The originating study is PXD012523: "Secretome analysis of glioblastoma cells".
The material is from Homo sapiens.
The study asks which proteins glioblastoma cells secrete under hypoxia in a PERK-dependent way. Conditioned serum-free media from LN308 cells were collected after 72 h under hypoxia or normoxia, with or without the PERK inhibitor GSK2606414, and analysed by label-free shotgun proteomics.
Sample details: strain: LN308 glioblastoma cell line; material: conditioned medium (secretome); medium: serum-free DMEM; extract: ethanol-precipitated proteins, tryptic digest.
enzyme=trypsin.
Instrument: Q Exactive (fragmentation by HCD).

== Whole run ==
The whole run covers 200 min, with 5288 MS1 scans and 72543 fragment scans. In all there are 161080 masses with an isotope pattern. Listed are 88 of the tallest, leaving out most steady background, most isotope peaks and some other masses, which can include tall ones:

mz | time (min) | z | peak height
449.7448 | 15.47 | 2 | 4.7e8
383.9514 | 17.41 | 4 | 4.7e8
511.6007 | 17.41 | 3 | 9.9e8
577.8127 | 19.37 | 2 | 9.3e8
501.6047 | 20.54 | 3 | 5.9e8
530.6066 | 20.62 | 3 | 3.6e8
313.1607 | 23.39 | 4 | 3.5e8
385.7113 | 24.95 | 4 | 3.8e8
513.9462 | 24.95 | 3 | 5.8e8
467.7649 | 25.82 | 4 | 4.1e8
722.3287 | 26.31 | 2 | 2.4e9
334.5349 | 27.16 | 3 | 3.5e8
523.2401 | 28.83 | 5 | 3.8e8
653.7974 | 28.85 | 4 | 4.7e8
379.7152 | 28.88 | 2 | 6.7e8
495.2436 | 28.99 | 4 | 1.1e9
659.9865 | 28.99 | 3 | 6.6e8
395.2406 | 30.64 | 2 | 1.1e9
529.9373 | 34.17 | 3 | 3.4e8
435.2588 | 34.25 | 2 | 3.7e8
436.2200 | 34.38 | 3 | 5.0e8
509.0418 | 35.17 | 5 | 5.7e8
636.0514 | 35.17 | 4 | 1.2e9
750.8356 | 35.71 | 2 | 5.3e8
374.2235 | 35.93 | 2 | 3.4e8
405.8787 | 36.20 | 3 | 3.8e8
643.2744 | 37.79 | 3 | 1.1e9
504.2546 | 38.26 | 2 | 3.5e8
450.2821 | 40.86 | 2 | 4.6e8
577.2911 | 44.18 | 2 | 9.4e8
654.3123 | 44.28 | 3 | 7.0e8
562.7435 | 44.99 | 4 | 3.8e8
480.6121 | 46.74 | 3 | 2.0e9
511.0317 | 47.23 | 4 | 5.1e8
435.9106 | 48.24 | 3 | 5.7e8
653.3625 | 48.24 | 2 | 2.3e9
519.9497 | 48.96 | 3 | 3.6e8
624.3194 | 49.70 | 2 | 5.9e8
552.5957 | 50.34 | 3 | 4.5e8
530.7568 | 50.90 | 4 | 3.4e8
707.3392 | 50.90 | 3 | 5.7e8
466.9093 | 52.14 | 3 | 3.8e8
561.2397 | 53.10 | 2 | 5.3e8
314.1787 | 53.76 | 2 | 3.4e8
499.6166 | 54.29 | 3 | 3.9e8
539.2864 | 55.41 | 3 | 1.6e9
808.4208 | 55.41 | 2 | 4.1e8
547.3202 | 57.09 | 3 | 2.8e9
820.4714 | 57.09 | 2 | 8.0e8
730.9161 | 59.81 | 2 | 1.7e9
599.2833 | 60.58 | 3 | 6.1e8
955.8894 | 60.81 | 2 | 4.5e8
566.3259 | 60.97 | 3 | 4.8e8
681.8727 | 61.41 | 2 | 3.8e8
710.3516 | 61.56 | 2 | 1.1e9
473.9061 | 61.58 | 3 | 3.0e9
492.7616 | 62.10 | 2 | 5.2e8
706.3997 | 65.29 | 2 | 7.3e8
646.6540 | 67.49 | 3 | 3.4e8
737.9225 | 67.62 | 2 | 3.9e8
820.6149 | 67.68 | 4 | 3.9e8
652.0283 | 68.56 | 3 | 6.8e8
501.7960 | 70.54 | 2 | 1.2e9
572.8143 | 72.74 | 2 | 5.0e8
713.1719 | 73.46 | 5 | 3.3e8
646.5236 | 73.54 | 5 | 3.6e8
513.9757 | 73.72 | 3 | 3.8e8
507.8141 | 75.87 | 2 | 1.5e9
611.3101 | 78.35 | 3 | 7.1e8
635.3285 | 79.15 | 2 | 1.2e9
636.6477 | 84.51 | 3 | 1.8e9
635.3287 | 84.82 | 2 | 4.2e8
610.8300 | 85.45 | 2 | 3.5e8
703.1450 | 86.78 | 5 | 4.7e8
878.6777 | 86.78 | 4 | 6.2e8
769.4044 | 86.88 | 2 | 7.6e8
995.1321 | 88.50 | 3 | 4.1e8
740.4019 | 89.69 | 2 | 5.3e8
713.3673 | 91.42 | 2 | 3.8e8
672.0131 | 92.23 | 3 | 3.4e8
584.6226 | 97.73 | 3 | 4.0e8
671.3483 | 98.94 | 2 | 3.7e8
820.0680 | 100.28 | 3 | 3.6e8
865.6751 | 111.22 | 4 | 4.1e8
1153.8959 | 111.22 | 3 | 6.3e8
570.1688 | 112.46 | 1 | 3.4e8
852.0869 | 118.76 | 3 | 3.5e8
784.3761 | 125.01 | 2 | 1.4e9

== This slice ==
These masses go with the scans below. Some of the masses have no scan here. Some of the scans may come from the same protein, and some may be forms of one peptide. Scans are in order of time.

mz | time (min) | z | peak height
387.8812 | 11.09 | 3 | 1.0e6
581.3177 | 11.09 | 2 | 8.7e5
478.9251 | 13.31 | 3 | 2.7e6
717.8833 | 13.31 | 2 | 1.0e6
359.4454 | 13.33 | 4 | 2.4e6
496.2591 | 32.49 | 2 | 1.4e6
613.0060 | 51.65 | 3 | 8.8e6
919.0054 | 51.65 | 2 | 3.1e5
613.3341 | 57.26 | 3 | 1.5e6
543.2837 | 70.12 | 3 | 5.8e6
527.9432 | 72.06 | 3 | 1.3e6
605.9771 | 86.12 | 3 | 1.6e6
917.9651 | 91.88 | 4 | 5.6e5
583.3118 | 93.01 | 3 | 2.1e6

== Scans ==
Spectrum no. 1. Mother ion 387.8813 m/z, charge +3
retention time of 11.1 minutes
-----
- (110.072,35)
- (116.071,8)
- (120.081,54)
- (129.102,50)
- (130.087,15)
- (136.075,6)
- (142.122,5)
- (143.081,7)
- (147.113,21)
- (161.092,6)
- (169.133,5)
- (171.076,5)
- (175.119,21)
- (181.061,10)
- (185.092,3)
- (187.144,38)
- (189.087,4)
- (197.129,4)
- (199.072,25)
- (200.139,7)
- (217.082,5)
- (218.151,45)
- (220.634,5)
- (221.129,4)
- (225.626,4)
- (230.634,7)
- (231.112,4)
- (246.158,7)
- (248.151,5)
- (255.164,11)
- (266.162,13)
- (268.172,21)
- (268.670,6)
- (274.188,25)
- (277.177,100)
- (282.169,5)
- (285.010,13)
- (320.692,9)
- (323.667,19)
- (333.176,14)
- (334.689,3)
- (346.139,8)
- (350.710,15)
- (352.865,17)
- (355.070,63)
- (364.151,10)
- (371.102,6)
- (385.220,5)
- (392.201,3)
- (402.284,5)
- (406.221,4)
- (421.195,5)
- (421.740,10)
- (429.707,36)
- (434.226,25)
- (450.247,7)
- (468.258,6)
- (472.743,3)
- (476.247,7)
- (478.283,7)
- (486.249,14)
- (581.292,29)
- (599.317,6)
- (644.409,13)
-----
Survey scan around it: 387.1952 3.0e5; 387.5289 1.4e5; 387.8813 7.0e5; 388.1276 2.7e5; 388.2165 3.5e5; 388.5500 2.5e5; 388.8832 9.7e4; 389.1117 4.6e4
Peak identities: 147.113 (y1+), 218.151 (y2+), 333.176 (y3+), 434.226 (y4+), 581.292 (y5+), 266.162 (b2+), 468.258 (b4+), 472.743 (b8++), 129.102 (y1-H2O+), 130.087 (y1-NH3+), 200.139 (y2-H2O+), 248.151 (b2-H2O+), 450.247 (b4-H2O+), 225.626 (b4-H2O++), 282.169 (b5-H2O++), 346.139 (int FTD-H2O), 364.151 (int FTD), 110.072 (imm H), 120.081 (imm F)
Possible sequences:
- HKTTIFTDAK (99%)

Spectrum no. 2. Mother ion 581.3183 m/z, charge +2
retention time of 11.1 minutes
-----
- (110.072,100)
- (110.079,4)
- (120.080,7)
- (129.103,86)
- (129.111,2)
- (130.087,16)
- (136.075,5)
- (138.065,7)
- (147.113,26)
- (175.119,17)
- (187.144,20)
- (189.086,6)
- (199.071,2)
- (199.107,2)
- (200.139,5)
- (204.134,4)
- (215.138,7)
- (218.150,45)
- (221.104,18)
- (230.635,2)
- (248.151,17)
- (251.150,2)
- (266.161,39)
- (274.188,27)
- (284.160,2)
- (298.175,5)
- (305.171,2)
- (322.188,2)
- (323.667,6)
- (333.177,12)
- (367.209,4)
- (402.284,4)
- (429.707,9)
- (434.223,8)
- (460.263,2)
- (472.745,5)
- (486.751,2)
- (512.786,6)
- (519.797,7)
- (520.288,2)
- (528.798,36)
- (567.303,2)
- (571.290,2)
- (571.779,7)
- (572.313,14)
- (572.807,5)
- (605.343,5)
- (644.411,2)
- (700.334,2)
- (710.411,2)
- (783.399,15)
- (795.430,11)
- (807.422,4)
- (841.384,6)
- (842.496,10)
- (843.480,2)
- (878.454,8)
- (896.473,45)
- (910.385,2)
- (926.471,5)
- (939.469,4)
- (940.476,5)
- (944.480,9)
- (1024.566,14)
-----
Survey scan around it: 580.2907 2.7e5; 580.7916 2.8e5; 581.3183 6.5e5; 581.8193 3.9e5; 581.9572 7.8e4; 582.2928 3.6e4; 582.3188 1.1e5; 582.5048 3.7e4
The same neutral mass as scan 1, in a different charge state and at about the same time. Recurring here: that scan's b2+, b8++, y1+, y2+, y3+ and y4+.
Peak identities: 147.113 (y1+), 218.150 (y2+), 333.177 (y3+), 434.223 (y4+), 795.430 (y7+), 896.473 (y8+), 1024.566 (y9+), 512.786 (y9++), 266.161 (b2+), 367.209 (b3+), 944.480 (b8+), 472.745 (b8++), 129.103 (y1-H2O+), 130.087 (y1-NH3+), 200.139 (y2-H2O+), 878.454 (y8-H2O+), 248.151 (b2-H2O+), 926.471 (b8-H2O+), 572.313 (parent-H2O++), 572.807 (parent-NH3++), 187.144 (int TI-CO), 215.138 (int TI), 110.072 (imm H), 120.080 (imm F)
Possible sequences:
- HKTTIFTDAK (99%)

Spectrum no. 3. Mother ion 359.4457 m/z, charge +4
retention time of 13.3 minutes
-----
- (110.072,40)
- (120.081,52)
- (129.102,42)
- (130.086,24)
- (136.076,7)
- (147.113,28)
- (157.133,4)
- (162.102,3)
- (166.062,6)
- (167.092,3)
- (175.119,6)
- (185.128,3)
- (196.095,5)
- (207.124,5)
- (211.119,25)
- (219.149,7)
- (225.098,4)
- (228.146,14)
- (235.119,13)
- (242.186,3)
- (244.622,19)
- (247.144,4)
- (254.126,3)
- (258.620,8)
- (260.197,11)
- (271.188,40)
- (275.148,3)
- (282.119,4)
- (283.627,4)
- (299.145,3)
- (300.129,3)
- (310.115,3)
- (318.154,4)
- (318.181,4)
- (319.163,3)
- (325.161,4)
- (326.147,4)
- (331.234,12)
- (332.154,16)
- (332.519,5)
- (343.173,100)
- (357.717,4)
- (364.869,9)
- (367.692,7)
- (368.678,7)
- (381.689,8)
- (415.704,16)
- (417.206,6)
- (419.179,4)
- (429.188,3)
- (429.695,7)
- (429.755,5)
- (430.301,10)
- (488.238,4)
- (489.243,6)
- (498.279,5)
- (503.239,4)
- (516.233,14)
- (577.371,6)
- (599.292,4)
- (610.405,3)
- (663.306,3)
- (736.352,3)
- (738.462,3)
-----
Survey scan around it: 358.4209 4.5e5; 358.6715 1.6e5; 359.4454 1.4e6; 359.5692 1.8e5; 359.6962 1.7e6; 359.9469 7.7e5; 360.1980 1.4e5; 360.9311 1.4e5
Peak identities: 147.113 (y1+), 260.197 (y2+), 331.234 (y3+), 430.301 (y4+), 577.371 (y5+), 357.717 (y6++), 498.279 (y9++), 332.519 (y9+++), 364.869 (y10+++), 228.146 (b2+), 343.173 (b3+), 503.239 (b9++), 129.102 (y1-H2O+), 130.086 (y1-NH3+), 242.186 (y2-H2O+), 211.119 (b2-NH3+), 325.161 (b3-H2O+), 326.147 (b3-NH3+), 157.133 (int AL-CO), 185.128 (int AL), 207.124 (int PH-CO), 219.149 (int FV-CO), 225.098 (int HS), 235.119 (int PH), 247.144 (int FV), 282.119 (int HSG), 318.181 (int FVA), 419.179 (int HSGH), 429.188 (int SGHF), 516.233 (int PHSGH), 110.072 (imm H), 120.081 (imm F)
Possible sequences:
- ARDPHSGHFVALK (99%)

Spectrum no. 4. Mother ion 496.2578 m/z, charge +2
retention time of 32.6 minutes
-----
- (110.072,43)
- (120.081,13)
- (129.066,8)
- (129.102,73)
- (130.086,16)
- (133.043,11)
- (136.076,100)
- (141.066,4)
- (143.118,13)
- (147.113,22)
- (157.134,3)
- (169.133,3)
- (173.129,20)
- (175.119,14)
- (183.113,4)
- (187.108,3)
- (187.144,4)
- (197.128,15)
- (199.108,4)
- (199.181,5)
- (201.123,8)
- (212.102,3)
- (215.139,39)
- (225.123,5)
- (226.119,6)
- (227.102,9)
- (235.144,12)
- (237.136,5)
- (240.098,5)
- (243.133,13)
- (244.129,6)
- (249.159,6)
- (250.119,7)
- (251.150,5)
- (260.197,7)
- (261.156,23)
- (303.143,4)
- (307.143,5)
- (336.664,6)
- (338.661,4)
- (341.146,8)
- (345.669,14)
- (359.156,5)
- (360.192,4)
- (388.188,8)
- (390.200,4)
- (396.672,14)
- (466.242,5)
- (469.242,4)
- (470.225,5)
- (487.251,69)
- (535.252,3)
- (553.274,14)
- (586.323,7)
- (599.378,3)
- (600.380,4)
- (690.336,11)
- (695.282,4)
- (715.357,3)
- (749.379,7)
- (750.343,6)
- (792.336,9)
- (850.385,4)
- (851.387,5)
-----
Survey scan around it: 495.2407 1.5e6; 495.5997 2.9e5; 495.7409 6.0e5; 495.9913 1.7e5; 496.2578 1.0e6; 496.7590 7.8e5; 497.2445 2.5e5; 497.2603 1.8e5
Peak identities: 147.113 (y1+), 261.156 (y2+), 390.200 (y3+), 487.251 (y4+), 244.129 (y4++), 586.323 (y5+), 749.379 (y6+), 243.133 (b2+), 129.102 (y1-H2O+), 130.086 (y1-NH3+), 469.242 (y4-H2O+), 470.225 (y4-NH3+), 225.123 (b2-H2O+), 388.188 (b3-H2O+), 215.139 (a2+), 169.133 (int VP-CO), 197.128 (int VP), 199.108 (int PE-CO), 227.102 (int PE), 341.146 (int PEN), 360.192 (int YVP), 136.076 (imm Y)
Possible sequences:
- ELYVPENK (99%)

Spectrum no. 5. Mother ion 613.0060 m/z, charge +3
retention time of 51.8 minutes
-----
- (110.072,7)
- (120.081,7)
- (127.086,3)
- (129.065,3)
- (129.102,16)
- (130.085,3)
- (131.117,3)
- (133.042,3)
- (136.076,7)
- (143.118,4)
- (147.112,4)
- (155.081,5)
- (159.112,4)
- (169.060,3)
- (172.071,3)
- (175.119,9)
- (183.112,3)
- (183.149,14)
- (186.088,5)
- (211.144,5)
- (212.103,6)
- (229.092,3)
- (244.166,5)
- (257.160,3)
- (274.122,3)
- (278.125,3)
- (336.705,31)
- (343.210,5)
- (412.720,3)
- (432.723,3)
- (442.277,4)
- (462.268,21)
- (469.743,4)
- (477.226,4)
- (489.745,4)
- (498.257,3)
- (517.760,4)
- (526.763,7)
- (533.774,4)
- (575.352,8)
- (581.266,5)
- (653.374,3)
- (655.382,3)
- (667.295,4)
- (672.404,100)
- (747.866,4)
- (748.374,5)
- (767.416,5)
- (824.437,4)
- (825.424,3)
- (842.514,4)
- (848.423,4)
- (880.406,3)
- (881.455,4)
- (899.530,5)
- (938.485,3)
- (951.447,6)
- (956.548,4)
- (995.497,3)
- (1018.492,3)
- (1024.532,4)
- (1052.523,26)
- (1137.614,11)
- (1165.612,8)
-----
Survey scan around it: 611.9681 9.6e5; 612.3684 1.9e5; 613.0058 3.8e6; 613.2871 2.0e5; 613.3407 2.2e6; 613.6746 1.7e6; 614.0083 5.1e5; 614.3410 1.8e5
Peak identities: 175.119 (y1+), 462.268 (y4+), 575.352 (y5+), 672.404 (y6+), 336.705 (y6++), 842.514 (y8+), 899.530 (y9+), 956.548 (y10+), 343.210 (b3+), 442.277 (b4+), 653.374 (b6+), 767.416 (b8+), 824.437 (b9+), 412.720 (b9++), 881.455 (b10+), 938.485 (b11+), 469.743 (b11++), 995.497 (b12+), 498.257 (b12++), 1052.523 (b13+), 526.763 (b13++), 1165.612 (b14+), 257.160 (y2-NH3+), 655.382 (y6-NH3+), 432.723 (b10-NH3++), 489.745 (b12-NH3++), 517.760 (b13-H2O++), 159.112 (a2+), 1024.532 (a13+), 1137.614 (a14+), 172.071 (int NG), 183.149 (int LP-CO), 211.144 (int LP), 212.103 (int PN), 229.092 (int NGG)
Possible sequences:
- SVRVPNGGGGGGGLPISTVR (99%)

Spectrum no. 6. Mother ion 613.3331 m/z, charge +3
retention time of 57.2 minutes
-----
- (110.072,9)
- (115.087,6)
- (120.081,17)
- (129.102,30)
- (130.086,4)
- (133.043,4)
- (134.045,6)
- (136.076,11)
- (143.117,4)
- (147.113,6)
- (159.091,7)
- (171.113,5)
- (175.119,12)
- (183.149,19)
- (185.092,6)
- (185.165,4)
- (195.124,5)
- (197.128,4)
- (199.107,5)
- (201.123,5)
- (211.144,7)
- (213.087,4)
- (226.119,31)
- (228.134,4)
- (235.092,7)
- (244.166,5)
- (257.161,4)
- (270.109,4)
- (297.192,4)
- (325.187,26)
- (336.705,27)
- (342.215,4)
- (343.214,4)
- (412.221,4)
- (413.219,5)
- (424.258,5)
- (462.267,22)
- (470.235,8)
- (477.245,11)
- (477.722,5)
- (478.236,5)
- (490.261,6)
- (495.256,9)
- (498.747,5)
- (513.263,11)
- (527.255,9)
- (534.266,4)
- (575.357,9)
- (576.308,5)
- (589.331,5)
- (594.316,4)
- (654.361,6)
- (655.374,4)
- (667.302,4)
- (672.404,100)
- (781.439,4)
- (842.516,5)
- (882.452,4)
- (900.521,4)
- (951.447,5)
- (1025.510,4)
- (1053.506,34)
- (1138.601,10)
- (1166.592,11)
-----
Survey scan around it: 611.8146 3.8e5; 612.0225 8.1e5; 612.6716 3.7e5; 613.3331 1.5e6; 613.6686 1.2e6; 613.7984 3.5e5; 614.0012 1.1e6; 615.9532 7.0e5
Against scan 5, the neutral mass is about 0.98 Da heavier. Shared peaks include scan 5's y1+, y4+, y5+, y6+, y6++ and y8+. Shifted by that mass, divided by the ion's charge: that scan's b6+ to 654.361, b9++ to 413.219, b10+ to 882.452, b11++ to 470.235, b12++ to 498.747.
Peak identities: 175.119 (y1+), 462.267 (y4+), 575.357 (y5+), 672.404 (y6+), 336.705 (y6++), 842.516 (y8+), 654.361 (b6+), 413.219 (b9++), 882.452 (b10+), 470.235 (b11++), 498.747 (b12++), 1053.506 (b13+), 527.255 (b13++), 1166.592 (b14+), 257.161 (y2-NH3+), 655.374 (y6-NH3+), 1025.510 (a13+), 1138.601 (a14+), 143.117 (int GL-CO), 171.113 (int GL), 183.149 (int LP-CO), 185.092 (int PN[Deamidated]-CO), 197.128 (int VP), 201.123 (int IS), 211.144 (int LP), 213.087 (int PN[Deamidated]), 228.134 (int GGL), 270.109 (int PN[Deamidated]G), 325.187 (int GGLP)
Possible sequences:
- SVRVPN[Deamidated]GGGGGGGLPISTVR (95%)

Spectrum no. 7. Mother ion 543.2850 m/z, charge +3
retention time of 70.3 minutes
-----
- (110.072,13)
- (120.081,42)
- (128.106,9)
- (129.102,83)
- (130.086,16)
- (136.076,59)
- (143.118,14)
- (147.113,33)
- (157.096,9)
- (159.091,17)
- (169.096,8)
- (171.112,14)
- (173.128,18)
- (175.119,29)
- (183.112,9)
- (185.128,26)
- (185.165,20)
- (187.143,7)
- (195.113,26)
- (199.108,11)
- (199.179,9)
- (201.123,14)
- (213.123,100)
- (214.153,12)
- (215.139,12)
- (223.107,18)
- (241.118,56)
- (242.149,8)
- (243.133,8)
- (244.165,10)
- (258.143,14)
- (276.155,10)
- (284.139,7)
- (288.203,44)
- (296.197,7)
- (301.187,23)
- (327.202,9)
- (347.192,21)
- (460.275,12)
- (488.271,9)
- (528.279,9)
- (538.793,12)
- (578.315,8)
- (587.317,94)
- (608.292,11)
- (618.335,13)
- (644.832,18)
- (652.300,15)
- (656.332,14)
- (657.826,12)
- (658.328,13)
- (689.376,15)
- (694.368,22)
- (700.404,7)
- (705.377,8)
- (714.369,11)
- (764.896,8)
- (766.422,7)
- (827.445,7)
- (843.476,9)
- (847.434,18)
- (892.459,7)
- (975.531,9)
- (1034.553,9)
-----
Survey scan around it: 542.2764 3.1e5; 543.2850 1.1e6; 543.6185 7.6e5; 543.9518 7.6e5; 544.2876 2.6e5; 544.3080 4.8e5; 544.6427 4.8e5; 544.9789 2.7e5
Peak identities: 175.119 (y1+), 288.203 (y2+), 608.292 (y9++), 657.826 (y10++), 714.369 (y11++), 764.896 (y12++), 201.123 (b2+), 183.112 (b2-H2O+), 296.197 (b3-H2O+), 173.128 (a2+), 110.072 (imm H), 120.081 (imm F), 658.328 (y10++ M+1)
Possible sequences:
- VTLVFEH[Carbamidomethyl]VDQDLR (60%)
- VTLVFE[Carbamidomethyl]HVDQDLR (5%)

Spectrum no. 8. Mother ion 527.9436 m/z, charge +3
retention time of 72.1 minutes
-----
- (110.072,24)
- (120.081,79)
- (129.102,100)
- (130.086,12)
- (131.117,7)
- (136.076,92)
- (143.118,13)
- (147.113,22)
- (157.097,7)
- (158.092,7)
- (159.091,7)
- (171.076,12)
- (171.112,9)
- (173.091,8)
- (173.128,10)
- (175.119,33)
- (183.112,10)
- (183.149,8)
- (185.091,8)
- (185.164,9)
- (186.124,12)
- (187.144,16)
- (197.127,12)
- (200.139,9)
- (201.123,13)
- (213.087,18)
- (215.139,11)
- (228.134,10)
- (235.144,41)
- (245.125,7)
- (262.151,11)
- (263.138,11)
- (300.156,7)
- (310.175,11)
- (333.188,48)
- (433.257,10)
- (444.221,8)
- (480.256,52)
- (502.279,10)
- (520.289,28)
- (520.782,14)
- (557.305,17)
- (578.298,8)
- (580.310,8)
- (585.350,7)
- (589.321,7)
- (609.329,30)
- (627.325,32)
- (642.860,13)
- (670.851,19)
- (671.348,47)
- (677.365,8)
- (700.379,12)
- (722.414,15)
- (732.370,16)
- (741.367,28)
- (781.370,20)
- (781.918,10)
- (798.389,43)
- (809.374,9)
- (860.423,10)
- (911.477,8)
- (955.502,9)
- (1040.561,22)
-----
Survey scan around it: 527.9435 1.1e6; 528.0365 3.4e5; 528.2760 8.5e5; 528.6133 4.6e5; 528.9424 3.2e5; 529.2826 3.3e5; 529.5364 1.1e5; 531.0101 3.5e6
Peak identities: 175.119 (y1+), 262.151 (y2+), 333.188 (y3+), 480.256 (y4+), 627.325 (y5+), 741.367 (y6+), 798.389 (y7+), 911.477 (y8+), 186.124 (b2+), 444.221 (b6+), 557.305 (b7+), 671.348 (b8+), 955.502 (b11+), 158.092 (y1-NH3+), 245.125 (y2-NH3+), 781.370 (y7-NH3+), 228.134 (int GGL), 120.081 (imm F)
Possible sequences:
- GKGSGGLNLGNFFASR (99%)

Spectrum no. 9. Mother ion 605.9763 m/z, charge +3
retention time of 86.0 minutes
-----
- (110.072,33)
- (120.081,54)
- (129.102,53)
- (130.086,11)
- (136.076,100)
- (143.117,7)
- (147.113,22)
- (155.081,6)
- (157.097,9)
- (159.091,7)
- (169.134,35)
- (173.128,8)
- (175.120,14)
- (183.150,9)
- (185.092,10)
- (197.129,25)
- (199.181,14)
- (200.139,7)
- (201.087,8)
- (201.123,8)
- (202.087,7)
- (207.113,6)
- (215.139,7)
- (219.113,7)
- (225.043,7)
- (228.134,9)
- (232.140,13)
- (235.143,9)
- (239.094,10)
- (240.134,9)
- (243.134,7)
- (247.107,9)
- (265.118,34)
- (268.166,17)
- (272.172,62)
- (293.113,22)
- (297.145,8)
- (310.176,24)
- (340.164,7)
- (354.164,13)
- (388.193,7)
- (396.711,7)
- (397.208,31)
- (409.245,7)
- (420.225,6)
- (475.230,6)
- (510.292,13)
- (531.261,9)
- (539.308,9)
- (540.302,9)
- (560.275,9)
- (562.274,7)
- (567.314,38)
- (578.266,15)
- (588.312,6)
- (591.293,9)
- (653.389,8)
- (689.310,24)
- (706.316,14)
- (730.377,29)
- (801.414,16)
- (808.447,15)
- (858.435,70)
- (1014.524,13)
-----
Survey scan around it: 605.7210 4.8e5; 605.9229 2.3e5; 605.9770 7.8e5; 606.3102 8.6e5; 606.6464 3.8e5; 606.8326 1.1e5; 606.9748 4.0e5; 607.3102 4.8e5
Peak identities: 147.113 (y1+), 310.176 (y2+), 409.245 (y3+), 510.292 (y4+), 567.314 (y5+), 730.377 (y6+), 801.414 (y7+), 858.435 (y8+), 1014.524 (y10+), 293.113 (b2+), 560.275 (b5+), 689.310 (b6+), 129.102 (y1-H2O+), 130.086 (y1-NH3+), 265.118 (a2+), 228.134 (int VGA), 268.166 (int PVA), 397.208 (int EPVA), 136.076 (imm Y)
Possible sequences:
- YEPVAEIGVGAYGTVYK (99%)

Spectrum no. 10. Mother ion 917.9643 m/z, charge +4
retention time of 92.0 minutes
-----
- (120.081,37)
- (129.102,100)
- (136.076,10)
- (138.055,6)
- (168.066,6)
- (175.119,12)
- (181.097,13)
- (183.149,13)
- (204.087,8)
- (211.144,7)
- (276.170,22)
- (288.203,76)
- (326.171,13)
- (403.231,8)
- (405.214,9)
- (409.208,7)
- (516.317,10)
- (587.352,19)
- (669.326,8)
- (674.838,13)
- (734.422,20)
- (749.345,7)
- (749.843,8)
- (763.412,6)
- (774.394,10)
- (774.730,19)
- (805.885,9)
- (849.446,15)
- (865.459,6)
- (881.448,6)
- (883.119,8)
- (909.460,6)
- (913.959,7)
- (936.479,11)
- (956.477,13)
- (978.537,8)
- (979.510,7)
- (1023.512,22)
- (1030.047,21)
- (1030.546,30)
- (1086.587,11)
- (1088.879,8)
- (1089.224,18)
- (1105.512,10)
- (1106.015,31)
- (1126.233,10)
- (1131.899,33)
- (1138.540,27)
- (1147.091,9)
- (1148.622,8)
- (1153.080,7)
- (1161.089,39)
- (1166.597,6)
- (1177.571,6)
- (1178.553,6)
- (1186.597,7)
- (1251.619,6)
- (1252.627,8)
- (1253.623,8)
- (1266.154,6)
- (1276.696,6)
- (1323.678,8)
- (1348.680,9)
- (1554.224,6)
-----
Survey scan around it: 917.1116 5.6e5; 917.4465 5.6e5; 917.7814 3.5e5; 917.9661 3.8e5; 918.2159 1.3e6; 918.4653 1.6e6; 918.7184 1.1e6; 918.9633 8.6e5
Peak identities: 175.119 (y1+), 288.203 (y2+), 403.231 (y3+), 516.317 (y4+), 587.352 (y5+), 734.422 (y6+), 849.446 (y7+), 936.479 (y8+), 1023.512 (y9+), 1138.540 (y10+), 1251.619 (y11+), 1348.680 (y12+), 674.838 (y12++), 1030.047 (y19++), 1086.587 (y20++), 1166.597 (y21++), 1088.879 (y29+++), 1131.899 (y30+++), 276.170 (b2+), 405.214 (b3+), 763.412 (b6+), 669.326 (b11++), 749.345 (b12++), 805.885 (b13++), 1161.089 (b20++), 774.394 (b20+++), 1266.154 (b22++), 1323.678 (b23++), 183.149 (int PI-CO), 211.144 (int PI), 326.171 (int PID), 120.081 (imm F), 749.843 (b12++ M+1), 774.730 (b20+++ M+1), 1030.546 (y19++ M+1), 1252.627 (y11+ M+1), 1253.623 (y11+ M+2)
Possible sequences:
- FKETTRPFSNEC[Carbamidomethyl]LGTTRPVVPIDSSDFALDIR (99%)

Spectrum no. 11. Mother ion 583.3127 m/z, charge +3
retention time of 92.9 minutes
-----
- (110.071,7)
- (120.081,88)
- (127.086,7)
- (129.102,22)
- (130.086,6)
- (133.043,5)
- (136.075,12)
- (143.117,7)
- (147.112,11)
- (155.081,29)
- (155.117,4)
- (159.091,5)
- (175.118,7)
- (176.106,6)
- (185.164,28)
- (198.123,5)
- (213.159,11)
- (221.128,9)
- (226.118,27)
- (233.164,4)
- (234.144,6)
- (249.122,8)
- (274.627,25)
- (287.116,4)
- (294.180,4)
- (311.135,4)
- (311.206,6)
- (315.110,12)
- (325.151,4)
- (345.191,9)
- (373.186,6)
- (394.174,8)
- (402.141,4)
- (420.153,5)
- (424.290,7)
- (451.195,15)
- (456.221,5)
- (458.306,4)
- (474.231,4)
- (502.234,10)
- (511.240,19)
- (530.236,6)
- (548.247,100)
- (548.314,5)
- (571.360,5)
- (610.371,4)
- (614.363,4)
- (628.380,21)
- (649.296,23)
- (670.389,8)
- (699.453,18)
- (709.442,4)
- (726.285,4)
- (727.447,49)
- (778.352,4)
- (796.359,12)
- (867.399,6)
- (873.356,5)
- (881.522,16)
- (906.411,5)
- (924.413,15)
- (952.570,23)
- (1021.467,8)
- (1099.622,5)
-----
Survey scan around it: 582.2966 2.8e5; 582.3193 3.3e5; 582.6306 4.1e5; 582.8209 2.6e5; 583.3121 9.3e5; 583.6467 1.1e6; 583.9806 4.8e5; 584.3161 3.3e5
Peak identities: 147.112 (y1+), 234.144 (y2+), 394.174 (y3+), 451.195 (y4+), 548.247 (y5+), 274.627 (y5++), 649.296 (y6+), 325.151 (y6++), 796.359 (y7+), 867.399 (y8+), 924.413 (y9+), 1021.467 (y10+), 511.240 (y10++), 155.117 (b1+), 311.206 (b3+), 424.290 (b4+), 571.360 (b5+), 628.380 (b6+), 727.447 (b7+), 881.522 (b9+), 1099.622 (b11+), 129.102 (y1-H2O+), 130.086 (y1-NH3+), 530.236 (y5-H2O+), 778.352 (y7-H2O+), 906.411 (y9-H2O+), 502.234 (y10-H2O++), 294.180 (b3-NH3+), 610.371 (b6-H2O+), 709.442 (b7-H2O+), 699.453 (a7+), 127.086 (int PG-CO), 155.081 (int PG), 185.164 (int VL-CO), 213.159 (int VL), 221.128 (int FT-CO), 226.118 (int PGA), 249.122 (int FT), 315.110 (int PGC[Carbamidomethyl]), 373.186 (int PGAF), 402.141 (int PGC[Carbamidomethyl]S), 474.231 (int PGAFT), 120.081 (imm F), 133.043 (imm C(cam))
Possible sequences:
- [Delta:H(2)C(2)]-KGVLFGVPGAFTPGC[Carbamidomethyl]SK (80%)

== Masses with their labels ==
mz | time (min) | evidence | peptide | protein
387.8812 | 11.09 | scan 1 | HKTTIFTDAK | ELOB
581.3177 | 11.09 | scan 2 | HKTTIFTDAK | ELOB
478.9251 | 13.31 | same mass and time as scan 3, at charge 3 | ARDPHSGHFVALK | CDK4
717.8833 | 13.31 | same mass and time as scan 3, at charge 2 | ARDPHSGHFVALK | CDK4
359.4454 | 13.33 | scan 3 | ARDPHSGHFVALK | CDK4
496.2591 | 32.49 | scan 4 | ELYVPENK | PAPSS1
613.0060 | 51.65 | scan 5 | SVRVPNGGGGGGGLPISTVR | CDK4
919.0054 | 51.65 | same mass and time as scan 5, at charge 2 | SVRVPNGGGGGGGLPISTVR | CDK4
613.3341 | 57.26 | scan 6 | SVRVPN[Deamidated]GGGGGGGLPISTVR | CDK4
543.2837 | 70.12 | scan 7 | VTLVFEH[Carbamidomethyl]VDQDLR (uncertain) | CDK4, if the peptide is right
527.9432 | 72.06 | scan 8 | GKGSGGLNLGNFFASR | PAM
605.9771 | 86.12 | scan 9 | YEPVAEIGVGAYGTVYK | CDK4
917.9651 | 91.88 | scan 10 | FKETTRPFSNEC[Carbamidomethyl]LGTTRPVVPIDSSDFALDIR | PAM
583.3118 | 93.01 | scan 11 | [Delta:H(2)C(2)]-KGVLFGVPGAFTPGC[Carbamidomethyl]SK (uncertain) | PRDX5, if the peptide is right

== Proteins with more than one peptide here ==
- Scans 3, 5, 6 and 9: 3 peptides of Cyclin-dependent kinase 4 (CDK4, P11802). These scans cover residues 6-55 of its 303 residues. Scan 7 may belong here too.
- Scans 8 and 10: 2 peptides of Peptidyl-glycine alpha-amidating monooxygenase (PAM, P19021). These scans cover residues 31-62 and 915-930 of its 973 residues.